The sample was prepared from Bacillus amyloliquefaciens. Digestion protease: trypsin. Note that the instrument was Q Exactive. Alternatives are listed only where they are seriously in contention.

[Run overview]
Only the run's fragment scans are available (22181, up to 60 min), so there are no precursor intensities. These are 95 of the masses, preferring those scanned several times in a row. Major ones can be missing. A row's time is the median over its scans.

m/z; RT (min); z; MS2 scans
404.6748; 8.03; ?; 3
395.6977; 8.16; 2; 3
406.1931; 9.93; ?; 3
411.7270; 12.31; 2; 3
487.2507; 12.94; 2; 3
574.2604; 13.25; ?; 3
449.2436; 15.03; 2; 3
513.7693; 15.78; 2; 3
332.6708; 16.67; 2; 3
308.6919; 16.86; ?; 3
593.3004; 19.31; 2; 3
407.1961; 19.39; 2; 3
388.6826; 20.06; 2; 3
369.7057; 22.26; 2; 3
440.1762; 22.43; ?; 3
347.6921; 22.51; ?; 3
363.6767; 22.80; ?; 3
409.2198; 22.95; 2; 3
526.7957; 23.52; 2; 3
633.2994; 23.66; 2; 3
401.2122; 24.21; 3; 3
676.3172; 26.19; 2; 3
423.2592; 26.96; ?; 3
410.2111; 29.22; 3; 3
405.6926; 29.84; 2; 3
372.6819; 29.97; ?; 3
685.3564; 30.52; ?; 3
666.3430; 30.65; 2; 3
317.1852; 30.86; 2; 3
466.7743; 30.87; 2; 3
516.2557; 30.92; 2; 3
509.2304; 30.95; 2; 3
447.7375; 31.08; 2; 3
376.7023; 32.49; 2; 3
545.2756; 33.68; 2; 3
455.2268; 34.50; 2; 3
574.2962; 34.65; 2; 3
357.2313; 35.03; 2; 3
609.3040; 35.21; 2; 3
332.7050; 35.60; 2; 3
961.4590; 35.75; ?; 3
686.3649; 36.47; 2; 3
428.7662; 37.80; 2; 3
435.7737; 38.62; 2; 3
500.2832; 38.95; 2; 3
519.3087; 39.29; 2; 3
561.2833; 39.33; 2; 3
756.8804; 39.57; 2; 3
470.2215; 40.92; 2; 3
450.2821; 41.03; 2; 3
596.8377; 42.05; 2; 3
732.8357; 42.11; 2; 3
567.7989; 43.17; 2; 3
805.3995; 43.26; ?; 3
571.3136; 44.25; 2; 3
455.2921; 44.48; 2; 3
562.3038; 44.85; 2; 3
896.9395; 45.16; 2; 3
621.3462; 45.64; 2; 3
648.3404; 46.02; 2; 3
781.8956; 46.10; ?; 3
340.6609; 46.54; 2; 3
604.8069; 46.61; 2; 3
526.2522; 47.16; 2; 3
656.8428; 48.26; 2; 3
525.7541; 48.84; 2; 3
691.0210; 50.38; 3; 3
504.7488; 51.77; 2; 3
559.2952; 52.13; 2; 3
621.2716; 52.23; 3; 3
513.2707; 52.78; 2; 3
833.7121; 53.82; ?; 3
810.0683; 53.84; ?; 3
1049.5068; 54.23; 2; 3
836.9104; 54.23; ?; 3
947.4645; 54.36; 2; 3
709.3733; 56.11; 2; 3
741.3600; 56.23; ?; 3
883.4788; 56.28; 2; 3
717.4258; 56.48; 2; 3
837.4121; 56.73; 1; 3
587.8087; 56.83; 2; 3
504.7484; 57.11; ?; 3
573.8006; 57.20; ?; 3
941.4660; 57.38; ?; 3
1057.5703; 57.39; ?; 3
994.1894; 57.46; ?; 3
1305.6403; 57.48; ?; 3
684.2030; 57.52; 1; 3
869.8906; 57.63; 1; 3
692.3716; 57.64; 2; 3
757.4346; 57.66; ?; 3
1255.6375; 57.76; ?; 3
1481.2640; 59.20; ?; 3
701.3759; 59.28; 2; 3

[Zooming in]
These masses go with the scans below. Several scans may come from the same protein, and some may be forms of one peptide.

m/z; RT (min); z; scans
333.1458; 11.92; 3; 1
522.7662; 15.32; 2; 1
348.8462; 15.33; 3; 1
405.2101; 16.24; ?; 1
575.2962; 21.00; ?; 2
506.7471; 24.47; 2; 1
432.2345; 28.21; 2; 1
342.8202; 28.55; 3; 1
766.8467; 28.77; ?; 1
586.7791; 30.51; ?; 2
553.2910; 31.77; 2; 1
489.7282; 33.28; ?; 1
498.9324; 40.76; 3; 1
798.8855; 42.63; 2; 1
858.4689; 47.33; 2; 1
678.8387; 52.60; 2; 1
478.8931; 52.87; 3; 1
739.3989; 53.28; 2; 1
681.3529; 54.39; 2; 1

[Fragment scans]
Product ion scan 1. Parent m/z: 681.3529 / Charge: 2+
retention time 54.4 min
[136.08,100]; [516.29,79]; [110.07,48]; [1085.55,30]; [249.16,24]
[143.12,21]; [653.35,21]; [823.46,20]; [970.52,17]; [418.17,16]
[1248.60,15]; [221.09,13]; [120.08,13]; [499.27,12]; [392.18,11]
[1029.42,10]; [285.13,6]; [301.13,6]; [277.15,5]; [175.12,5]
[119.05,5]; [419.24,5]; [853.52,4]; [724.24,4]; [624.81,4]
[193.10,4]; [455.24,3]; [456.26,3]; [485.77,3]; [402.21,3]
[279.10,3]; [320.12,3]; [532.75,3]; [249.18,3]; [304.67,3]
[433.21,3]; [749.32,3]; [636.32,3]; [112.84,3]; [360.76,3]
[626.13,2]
Peptide matches:
- IYDFGLHPPFR (99%)
Peak labels: 110.07 [immonium H], 120.08 [immonium F], 136.08 [immonium Y], 175.12 [y1], 249.16 [a2], 277.15 [b2], 279.10 [YD internal], 392.18 [b3], 402.21 [y3-NH3], 419.24 [y3], 433.21 [DFGL internal], 455.24 [FGLH internal], 485.77 [y8²⁺], 499.27 [y4-NH3], 516.29 [y4], 624.81 [y10²⁺], 636.32 [y5-NH3], 653.35 [y5], 823.46 [y7], 970.52 [y8], 1085.55 [y9], 1248.60 [y10]

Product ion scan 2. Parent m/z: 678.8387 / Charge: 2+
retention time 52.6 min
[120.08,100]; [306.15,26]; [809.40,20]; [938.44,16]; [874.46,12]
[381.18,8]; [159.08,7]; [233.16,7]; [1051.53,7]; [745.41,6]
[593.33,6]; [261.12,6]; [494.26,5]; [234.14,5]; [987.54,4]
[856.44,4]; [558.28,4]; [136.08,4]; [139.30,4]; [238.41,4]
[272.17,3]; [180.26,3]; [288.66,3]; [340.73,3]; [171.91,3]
Peptide matches:
- TGFLETDVIM[Oxidation]SK (99%)
Peak labels: 120.08 [immonium F], 159.08 [b2], 234.14 [y2], 306.15 [b3], 381.18 [y3], 494.26 [y4], 593.33 [y5], 745.41 [y7-CH4SO], 809.40 [y7], 938.44 [y8], 1051.53 [y9]

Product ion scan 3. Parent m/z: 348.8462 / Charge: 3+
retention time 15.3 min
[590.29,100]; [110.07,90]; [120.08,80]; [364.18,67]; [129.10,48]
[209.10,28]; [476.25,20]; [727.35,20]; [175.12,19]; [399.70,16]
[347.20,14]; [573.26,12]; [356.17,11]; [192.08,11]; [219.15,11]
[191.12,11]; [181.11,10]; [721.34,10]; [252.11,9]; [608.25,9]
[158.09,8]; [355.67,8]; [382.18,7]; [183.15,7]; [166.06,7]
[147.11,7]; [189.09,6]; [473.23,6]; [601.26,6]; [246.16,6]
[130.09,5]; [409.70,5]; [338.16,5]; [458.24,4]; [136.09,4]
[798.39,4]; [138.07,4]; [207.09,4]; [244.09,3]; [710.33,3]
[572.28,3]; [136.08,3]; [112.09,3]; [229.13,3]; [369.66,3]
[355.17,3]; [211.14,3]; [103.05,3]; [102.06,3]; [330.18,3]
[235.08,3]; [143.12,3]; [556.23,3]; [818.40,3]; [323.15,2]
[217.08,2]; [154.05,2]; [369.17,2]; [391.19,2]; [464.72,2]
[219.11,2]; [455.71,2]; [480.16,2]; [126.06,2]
Peptide matches:
- VFAHNETAR (99%)
Peak labels: 102.06 [immonium E], 110.07 [immonium H], 112.09 [immonium R-NH3], 120.08 [immonium F], 158.09 [y1-NH3], 175.12 [y1], 181.11 [AH-CO internal], 191.12 [FA-CO internal], 209.10 [AH internal], 219.11 [FA internal], 219.15 [a2], 244.09 [NE internal], 246.16 [y2], 252.11 [HN internal], 323.15 [AHN internal], 330.18 [y3-NH3], 347.20 [y3], 355.17 [y6-H2O²⁺], 355.67 [y6-NH3²⁺], 356.17 [FAH internal], 364.18 [y6²⁺], 391.19 [b7-H2O²⁺], 399.70 [y7²⁺], 458.24 [y4-H2O], 464.72 [y8-NH3²⁺], 473.23 [y8²⁺], 476.25 [y4], 572.28 [y5-H2O], 573.26 [y5-NH3], 590.29 [y5], 710.33 [y6-NH3], 727.35 [y6], 798.39 [y7]

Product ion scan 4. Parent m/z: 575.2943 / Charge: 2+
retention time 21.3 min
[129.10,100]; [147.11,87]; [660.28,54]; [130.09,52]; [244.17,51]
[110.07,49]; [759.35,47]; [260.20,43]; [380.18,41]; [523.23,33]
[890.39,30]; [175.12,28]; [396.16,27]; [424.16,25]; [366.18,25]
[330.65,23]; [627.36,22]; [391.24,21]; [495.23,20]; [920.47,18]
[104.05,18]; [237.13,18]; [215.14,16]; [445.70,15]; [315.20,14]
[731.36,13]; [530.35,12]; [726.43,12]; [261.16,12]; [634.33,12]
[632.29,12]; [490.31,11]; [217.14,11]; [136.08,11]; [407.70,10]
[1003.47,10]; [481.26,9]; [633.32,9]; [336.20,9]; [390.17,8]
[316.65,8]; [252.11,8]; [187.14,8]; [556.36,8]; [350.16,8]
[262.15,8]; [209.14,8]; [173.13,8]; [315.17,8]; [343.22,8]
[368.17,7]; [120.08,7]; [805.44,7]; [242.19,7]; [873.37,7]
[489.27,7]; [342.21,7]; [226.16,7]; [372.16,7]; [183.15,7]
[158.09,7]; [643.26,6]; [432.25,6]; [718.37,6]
Peptide matches:
- GDNHVHVMIK (99%)
Peak labels: 104.05 [immonium M], 110.07 [immonium H], 129.10 [y1-H2O], 130.09 [y1-NH3], 147.11 [y1], 209.14 [HV-CO internal], 237.13 [HV internal], 242.19 [y2-H2O], 252.11 [NH internal], 260.20 [y2], 330.65 [b6²⁺], 336.20 [VHV internal], 368.17 [HVM internal], 380.18 [b7²⁺], 391.24 [y3], 396.16 [a4], 424.16 [b4], 432.25 [y7²⁺], 445.70 [b8²⁺], 481.26 [HVMI internal], 489.27 [y8²⁺], 495.23 [a5], 523.23 [b5], 627.36 [y5], 632.29 [a6], 643.26 [b6-NH3], 660.28 [b6], 726.43 [y6], 731.36 [a7], 759.35 [b7], 873.37 [b8-NH3], 890.39 [b8], 1003.47 [b9]

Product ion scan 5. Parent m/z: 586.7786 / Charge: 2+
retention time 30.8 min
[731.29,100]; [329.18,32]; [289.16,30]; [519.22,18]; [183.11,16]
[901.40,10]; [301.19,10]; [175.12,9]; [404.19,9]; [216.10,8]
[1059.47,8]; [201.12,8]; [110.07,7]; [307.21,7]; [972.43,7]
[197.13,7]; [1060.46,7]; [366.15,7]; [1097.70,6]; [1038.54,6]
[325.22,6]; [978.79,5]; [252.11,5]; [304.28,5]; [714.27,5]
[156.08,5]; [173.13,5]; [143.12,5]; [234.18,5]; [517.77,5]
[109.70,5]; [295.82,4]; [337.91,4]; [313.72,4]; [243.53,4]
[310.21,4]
Peptide matches:
- ISAGIPDDDNR (99%)
Peak labels: 173.13 [a2], 175.12 [y1], 183.11 [b2-H2O], 201.12 [b2], 216.10 [SAG internal], 289.16 [y2], 301.19 [a4], 329.18 [b4], 366.15 [y6²⁺], 404.19 [y3], 519.22 [y4], 714.27 [y6-NH3], 731.29 [y6], 901.40 [y8], 972.43 [y9], 1059.47 [y10]

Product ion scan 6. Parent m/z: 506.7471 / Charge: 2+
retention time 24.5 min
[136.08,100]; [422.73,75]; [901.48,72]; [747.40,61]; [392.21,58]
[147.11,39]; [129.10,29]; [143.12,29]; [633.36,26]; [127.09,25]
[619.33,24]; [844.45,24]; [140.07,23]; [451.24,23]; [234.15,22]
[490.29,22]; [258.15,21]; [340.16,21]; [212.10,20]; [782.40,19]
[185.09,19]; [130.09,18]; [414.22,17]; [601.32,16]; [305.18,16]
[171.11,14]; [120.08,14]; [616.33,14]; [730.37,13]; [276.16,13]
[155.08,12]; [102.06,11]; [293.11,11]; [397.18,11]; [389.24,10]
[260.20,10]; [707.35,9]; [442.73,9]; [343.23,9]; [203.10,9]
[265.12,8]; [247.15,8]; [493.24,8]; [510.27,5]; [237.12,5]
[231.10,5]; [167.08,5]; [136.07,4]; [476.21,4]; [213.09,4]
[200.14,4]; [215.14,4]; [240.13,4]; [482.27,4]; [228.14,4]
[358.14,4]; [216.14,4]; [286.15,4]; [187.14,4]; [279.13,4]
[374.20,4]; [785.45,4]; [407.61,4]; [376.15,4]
Peptide matches:
- ETYETIEK (99%)
Peak labels: 102.06 [a1], 129.10 [y1-H2O], 130.09 [y1-NH3], 136.08 [immonium Y], 147.11 [y1], 203.10 [a2], 213.09 [b2-H2O], 231.10 [b2], 258.15 [y2-H2O], 276.16 [y2], 376.15 [b3-H2O], 389.24 [y3], 490.29 [y4], 601.32 [y5-H2O], 619.33 [y5], 782.40 [y6]

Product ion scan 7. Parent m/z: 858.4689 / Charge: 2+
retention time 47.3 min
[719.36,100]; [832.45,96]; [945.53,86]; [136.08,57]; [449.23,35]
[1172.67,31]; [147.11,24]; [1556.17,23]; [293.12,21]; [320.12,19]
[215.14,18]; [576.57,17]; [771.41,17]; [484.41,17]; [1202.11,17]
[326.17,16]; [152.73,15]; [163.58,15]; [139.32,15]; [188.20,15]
Peptide matches:
- LTSNQNLIIGNVSSQK (90%)
Peak labels: 147.11 [y1], 215.14 [b2], 449.23 [y4], 719.36 [y7], 771.41 [b7], 832.45 [y8], 945.53 [y9], 1172.67 [y11]

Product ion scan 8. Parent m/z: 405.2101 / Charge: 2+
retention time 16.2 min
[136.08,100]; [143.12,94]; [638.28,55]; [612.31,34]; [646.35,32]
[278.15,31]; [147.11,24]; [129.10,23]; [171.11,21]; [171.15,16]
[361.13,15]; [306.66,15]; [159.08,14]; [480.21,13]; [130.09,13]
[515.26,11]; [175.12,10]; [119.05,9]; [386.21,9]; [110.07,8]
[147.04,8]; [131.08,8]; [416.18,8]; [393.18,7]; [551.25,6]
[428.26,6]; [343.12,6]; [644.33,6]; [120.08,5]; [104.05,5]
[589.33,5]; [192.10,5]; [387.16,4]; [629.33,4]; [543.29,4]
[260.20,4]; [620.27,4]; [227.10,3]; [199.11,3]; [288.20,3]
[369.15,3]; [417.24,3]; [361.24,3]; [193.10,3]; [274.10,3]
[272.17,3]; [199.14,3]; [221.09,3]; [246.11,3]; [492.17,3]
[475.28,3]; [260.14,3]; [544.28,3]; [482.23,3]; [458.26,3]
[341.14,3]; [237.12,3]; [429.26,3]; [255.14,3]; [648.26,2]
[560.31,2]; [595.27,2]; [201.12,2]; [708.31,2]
Peptide matches:
- YGNNTLK (99%)
Peak labels: 129.10 [y1-H2O], 130.09 [y1-NH3], 136.08 [immonium Y], 147.11 [y1], 193.10 [a2], 221.09 [b2], 260.20 [y2], 361.24 [y3], 387.16 [GNNT internal], 458.26 [y4-NH3], 475.28 [y4], 589.33 [y5], 629.33 [y6-NH3], 646.35 [y6]

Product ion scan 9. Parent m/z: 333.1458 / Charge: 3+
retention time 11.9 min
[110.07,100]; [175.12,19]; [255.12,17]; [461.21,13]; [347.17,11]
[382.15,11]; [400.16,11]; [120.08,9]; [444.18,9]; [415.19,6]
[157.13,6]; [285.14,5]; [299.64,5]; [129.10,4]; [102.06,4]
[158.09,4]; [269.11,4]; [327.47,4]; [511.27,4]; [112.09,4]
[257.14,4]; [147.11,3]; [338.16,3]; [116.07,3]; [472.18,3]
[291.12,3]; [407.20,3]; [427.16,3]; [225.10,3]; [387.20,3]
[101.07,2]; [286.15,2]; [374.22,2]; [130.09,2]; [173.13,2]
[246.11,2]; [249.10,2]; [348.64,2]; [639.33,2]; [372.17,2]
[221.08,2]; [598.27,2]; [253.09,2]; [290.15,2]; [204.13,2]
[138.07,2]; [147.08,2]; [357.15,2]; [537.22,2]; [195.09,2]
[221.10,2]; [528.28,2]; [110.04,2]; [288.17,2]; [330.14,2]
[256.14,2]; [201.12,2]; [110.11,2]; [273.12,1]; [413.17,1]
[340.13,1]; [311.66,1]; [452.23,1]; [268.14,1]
Peptide matches:
- HFDHNGDR (99%)
Peak labels: 110.07 [immonium H], 112.09 [immonium R-NH3], 120.08 [immonium F], 158.09 [y1-NH3], 175.12 [y1], 225.10 [DH-CO internal], 253.09 [DH internal], 257.14 [a2], 269.11 [b4²⁺], 273.12 [y2-NH3], 285.14 [b2], 290.15 [y2], 291.12 [y5-NH3²⁺], 299.64 [y5²⁺], 327.47 [prec-NH3³⁺], 330.14 [y3-NH3], 347.17 [y3], 348.64 [y6-NH3²⁺], 357.15 [y6²⁺], 372.17 [a3], 382.15 [b3-H2O], 400.16 [b3], 444.18 [y4-NH3], 461.21 [y4], 537.22 [b4], 598.27 [y5]

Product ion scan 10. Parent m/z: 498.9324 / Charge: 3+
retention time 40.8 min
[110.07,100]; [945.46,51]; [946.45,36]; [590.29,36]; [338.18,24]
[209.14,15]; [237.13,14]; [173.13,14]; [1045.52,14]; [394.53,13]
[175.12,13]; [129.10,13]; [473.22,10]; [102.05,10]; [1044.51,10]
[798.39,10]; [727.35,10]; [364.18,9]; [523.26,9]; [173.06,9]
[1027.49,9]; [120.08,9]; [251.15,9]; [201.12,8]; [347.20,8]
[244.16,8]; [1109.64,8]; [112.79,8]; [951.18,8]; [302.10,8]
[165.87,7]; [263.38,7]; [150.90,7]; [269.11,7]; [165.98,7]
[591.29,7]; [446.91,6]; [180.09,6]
Peptide matches:
- ISLHVFAHNETAR (50%)
- LSLHVFAHNETAR (50%)
These differ only by I and L, which have the same mass.
Peak labels (top candidate): 102.05 [immonium E], 110.07 [immonium H], 120.08 [immonium F], 173.13 [a2], 175.12 [y1], 201.12 [b2], 209.14 [HV-CO internal], 237.13 [HV internal], 251.15 [LH internal], 338.18 [SLH internal], 347.20 [y3], 364.18 [y6²⁺], 394.53 [y10³⁺], 473.22 [y8²⁺], 590.29 [y5], 591.29 [y10²⁺], 727.35 [y6], 798.39 [y7], 945.46 [y8], 1027.49 [y9-NH3], 1044.51 [y9]

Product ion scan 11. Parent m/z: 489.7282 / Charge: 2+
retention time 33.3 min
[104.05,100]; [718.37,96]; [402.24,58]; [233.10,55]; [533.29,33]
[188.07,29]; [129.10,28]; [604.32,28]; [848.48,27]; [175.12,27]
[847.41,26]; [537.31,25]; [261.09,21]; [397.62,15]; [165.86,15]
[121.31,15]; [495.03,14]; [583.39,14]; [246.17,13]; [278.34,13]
Peptide matches:
- MENAMGLGR (99%)
Peak labels: 104.05 [immonium M], 175.12 [y1], 233.10 [a2], 261.09 [b2], 402.24 [y4], 533.29 [y5], 604.32 [y6], 718.37 [y7], 847.41 [y8]

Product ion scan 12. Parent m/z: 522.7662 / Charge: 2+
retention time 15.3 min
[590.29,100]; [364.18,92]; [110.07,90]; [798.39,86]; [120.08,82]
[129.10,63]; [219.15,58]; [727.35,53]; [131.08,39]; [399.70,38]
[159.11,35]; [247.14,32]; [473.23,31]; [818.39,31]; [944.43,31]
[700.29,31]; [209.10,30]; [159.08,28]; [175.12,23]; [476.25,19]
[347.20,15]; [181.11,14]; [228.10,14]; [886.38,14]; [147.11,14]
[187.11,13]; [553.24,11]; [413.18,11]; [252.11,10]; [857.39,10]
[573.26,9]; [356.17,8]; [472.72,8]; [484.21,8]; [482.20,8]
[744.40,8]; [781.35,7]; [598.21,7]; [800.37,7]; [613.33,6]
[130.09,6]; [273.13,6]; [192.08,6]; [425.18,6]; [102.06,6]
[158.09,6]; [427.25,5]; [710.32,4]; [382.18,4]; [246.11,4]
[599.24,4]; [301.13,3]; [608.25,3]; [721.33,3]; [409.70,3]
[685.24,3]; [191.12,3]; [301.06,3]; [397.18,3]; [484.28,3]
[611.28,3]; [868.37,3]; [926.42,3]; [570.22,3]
Same neutral mass as scan 3, in a different charge state and at about the same time. Shared peaks include scan 3's y1, y4, y5, y6, y6²⁺, y7, y7²⁺ and y8²⁺.
Peptide matches:
- VFAHNETAR (99%)
Peak labels: 102.06 [immonium E], 110.07 [immonium H], 120.08 [immonium F], 158.09 [y1-NH3], 175.12 [y1], 181.11 [AH-CO internal], 209.10 [AH internal], 219.15 [a2], 247.14 [b2], 252.11 [HN internal], 356.17 [FAH internal], 364.18 [y6²⁺], 399.70 [y7²⁺], 473.23 [y8²⁺], 476.25 [y4], 482.20 [HNET internal], 573.26 [y5-NH3], 590.29 [y5], 710.32 [y6-NH3], 727.35 [y6], 798.39 [y7]

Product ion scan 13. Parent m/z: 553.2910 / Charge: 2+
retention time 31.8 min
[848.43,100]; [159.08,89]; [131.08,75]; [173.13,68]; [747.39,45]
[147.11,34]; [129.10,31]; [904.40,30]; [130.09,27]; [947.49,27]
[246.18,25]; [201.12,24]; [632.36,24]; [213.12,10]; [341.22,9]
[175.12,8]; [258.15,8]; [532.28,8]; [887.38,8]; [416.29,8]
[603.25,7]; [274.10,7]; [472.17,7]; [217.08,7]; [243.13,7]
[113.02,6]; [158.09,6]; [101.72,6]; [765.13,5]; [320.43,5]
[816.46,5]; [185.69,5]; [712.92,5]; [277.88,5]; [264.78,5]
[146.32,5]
Peptide matches:
- SAVTDSEGIVK (99%)
Peak labels: 129.10 [y1-H2O], 130.09 [y1-NH3], 131.08 [a2], 147.11 [y1], 159.08 [b2], 173.13 [VT-CO internal], 201.12 [VT internal], 217.08 [TD internal], 246.18 [y2], 258.15 [b3], 274.10 [SEG internal], 416.29 [y4], 632.36 [y6], 747.39 [y7], 848.43 [y8], 947.49 [y9]

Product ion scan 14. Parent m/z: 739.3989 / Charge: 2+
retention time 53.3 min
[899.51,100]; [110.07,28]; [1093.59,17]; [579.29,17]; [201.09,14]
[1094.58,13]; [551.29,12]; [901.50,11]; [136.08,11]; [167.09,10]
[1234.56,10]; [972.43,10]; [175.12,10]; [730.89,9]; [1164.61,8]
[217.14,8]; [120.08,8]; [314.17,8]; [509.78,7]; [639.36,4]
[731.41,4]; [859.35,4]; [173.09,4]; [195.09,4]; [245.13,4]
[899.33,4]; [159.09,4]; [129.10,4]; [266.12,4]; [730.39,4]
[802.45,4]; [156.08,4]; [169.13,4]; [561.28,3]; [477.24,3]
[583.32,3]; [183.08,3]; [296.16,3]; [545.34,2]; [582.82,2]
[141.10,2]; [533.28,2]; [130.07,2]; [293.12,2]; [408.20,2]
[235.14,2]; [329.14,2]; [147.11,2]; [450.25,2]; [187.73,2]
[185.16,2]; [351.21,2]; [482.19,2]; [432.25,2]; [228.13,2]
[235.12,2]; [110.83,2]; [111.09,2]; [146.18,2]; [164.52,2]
Peptide matches:
- EALAGHPAWLSGLR (99%)
Peak labels: 110.07 [immonium H], 159.09 [immonium W], 167.09 [GH-CO internal], 173.09 [a2], 175.12 [y1], 183.08 [b2-H2O], 195.09 [GH internal], 201.09 [b2], 235.12 [HP internal], 266.12 [AGH internal], 296.16 [b3-H2O], 314.17 [b3], 432.25 [y4], 450.25 [y8²⁺], 509.78 [y9-H2O²⁺], 545.34 [y5], 551.29 [a6], 561.28 [b6-H2O], 579.29 [b6], 582.82 [y11²⁺], 583.32 [y11²⁺ 13C], 639.36 [y12²⁺], 730.39 [prec-H2O²⁺], 730.89 [prec-NH3²⁺], 731.41 [y6], 802.45 [y7], 899.51 [y8], 1093.59 [y10], 1164.61 [y11]

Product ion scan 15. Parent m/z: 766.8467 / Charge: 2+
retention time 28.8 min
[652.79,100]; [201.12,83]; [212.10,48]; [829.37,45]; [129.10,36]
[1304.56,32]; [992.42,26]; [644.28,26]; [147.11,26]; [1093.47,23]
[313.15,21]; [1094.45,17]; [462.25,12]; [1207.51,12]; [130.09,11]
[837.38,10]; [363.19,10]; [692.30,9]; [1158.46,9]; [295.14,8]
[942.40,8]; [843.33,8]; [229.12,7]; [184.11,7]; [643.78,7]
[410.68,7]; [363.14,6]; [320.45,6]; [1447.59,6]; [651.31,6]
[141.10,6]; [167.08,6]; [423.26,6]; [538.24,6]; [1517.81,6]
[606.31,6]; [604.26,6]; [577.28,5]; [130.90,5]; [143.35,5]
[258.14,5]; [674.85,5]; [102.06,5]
Peptide matches:
- DIPNTYHDDVSEK (99%)
Peak labels: 102.06 [immonium E], 129.10 [y1-H2O], 130.09 [y1-NH3], 147.11 [y1], 184.11 [PN-CO internal], 201.12 [a2], 212.10 [PN internal], 229.12 [b2], 258.14 [y2-H2O], 295.14 [PNT-H2O internal], 313.15 [PNT internal], 363.19 [y3], 462.25 [y4], 538.24 [y9-H2O²⁺], 577.28 [y5], 604.26 [y10²⁺], 643.78 [y11-H2O²⁺], 644.28 [y11-NH3²⁺], 652.79 [y11²⁺], 692.30 [y6], 829.37 [y7], 992.42 [y8], 1093.47 [y9], 1207.51 [y10], 1304.56 [y11]

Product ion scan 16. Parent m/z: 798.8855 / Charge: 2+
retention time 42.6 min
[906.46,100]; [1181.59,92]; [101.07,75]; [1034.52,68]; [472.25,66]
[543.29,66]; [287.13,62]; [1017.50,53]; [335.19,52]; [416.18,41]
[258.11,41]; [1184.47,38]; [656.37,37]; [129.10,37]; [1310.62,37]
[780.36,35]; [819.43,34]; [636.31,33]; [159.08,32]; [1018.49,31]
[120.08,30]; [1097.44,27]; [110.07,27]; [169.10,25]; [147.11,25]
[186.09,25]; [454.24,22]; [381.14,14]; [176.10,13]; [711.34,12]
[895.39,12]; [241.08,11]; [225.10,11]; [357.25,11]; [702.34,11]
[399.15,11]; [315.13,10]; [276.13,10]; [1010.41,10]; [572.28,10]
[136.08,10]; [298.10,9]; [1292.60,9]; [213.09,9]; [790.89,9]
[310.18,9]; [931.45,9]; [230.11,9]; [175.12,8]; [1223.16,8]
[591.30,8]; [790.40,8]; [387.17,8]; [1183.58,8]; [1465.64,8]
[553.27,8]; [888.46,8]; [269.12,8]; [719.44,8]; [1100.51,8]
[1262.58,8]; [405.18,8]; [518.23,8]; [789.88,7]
Peptide matches:
- TGQEFQSYLAHSTK (99%)
Peak labels: 101.07 [immonium Q], 110.07 [immonium H], 120.08 [immonium F], 129.10 [y1-H2O], 136.08 [immonium Y], 147.11 [y1], 159.08 [b2], 186.09 [GQ internal], 225.10 [HS internal], 230.11 [QE-CO internal], 258.11 [QE internal], 269.12 [b3-H2O], 276.13 [FQ internal], 287.13 [b3], 315.13 [GQE internal], 335.19 [y3], 387.17 [QEF-H2O internal], 399.15 [b4-NH3], 405.18 [QEF internal], 416.18 [b4], 454.24 [y4-H2O], 472.25 [y4], 543.29 [y5], 591.30 [y10²⁺], 656.37 [y6], 711.34 [y12-NH3²⁺], 789.88 [prec-H2O²⁺], 819.43 [y7], 888.46 [y8-H2O], 906.46 [y8], 1017.50 [y9-NH3], 1034.52 [y9], 1181.59 [y10], 1262.58 [b11], 1310.62 [y11]

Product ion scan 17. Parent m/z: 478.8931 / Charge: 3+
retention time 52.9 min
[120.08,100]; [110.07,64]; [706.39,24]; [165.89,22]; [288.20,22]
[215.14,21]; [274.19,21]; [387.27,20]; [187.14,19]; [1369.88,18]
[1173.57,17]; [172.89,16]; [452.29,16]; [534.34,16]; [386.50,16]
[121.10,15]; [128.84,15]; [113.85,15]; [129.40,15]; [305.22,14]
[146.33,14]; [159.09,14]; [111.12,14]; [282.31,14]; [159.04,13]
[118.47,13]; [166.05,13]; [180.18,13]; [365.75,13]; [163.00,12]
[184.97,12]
Peptide matches:
- EEGEHFGDFVIR (90%)
Peak labels: 110.07 [immonium H], 120.08 [immonium F], 288.20 [y2], 387.27 [y3], 534.34 [y4], 706.39 [y6]

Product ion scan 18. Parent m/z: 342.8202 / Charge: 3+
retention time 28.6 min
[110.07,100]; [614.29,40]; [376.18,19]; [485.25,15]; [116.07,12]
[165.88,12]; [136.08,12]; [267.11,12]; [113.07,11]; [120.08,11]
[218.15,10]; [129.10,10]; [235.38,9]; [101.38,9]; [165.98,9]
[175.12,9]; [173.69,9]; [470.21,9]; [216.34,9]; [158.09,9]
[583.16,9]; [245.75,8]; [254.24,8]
Peptide matches: no peptide assigned

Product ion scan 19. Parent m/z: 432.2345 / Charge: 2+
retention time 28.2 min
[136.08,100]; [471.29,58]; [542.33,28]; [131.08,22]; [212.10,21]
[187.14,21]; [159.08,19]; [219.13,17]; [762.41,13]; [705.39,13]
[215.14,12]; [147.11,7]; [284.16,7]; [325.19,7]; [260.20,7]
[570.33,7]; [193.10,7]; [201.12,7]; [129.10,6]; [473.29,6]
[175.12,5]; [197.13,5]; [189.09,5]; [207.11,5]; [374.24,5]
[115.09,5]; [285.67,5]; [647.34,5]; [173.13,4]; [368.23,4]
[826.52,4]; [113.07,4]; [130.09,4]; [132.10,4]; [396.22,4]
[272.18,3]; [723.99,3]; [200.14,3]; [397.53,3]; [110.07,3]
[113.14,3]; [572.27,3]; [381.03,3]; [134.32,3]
Peptide matches:
- TGYAPNLK (99%)
Peak labels: 129.10 [y1-H2O], 130.09 [y1-NH3], 131.08 [a2], 136.08 [immonium Y], 147.11 [y1], 159.08 [b2], 212.10 [PN internal], 260.20 [y2], 325.19 [PNL internal], 374.24 [y3], 471.29 [y4], 542.33 [y5], 705.39 [y6], 762.41 [y7]

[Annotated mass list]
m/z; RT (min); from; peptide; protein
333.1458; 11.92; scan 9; HFDHNGDR; cysI
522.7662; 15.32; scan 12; VFAHNETAR; yycN
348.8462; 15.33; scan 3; VFAHNETAR; yycN
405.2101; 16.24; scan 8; YGNNTLK; cysI
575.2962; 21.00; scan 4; GDNHVHVMIK; DUF47 domain-containing protein (A0A1Y0XAG1)
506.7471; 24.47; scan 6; ETYETIEK; cysH
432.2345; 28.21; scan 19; TGYAPNLK; DUF4115 domain-containing protein (A0AAP4DIS4)
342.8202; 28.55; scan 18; unlabelled; -
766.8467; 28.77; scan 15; DIPNTYHDDVSEK; DUF4115 domain-containing protein (A0AAP4DIS4)
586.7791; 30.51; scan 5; ISAGIPDDDNR; cysI
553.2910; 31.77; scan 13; SAVTDSEGIVK; trpS
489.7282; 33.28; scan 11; MENAMGLGR; trpS
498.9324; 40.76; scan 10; ISLHVFAHNETAR (I or L uncertain); yycN
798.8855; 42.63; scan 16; TGQEFQSYLAHSTK; yycN
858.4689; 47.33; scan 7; LTSNQNLIIGNVSSQK; cysI
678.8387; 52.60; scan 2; TGFLETDVIM[Oxidation]SK; yycN
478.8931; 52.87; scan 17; EEGEHFGDFVIR; cysI
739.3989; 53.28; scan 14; EALAGHPAWLSGLR; cysH
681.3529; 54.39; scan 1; IYDFGLHPPFR; yycN

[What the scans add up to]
- Scans 1, 2, 3, 10, 12 and 16: 5 peptides of Hypothetical YycN protein (yycN, A3KLB2). These scans cover residues 9-22, 91-101, 125-137 and 143-154 of its 157 residues.
- Scans 5, 7, 8, 9 and 17: 5 peptides of Sulfite reductase [NADPH] hemoprotein beta-component (cysI, A0A291PNC2). These scans cover residues 38-48, 104-110, 338-345, 392-407 and 545-556 of its 571 residues.
- Scans 6 and 14: 2 peptides of Adenosine 5'-phosphosulfate reductase (cysH, A0AAP4DIN1). These scans cover residues 75-82 and 131-144 of its 233 residues.
- Scans 11 and 13: 2 peptides of Tryptophan--tRNA ligase (trpS, A0AAP4DJ79). These scans cover residues 220-230 and 319-327 of its 330 residues.
- Scans 15 and 19: 2 peptides of DUF4115 domain-containing protein (PV946_13115, A0AAP4DIS4). These scans cover residues 75-87 and 264-271 of its 299 residues.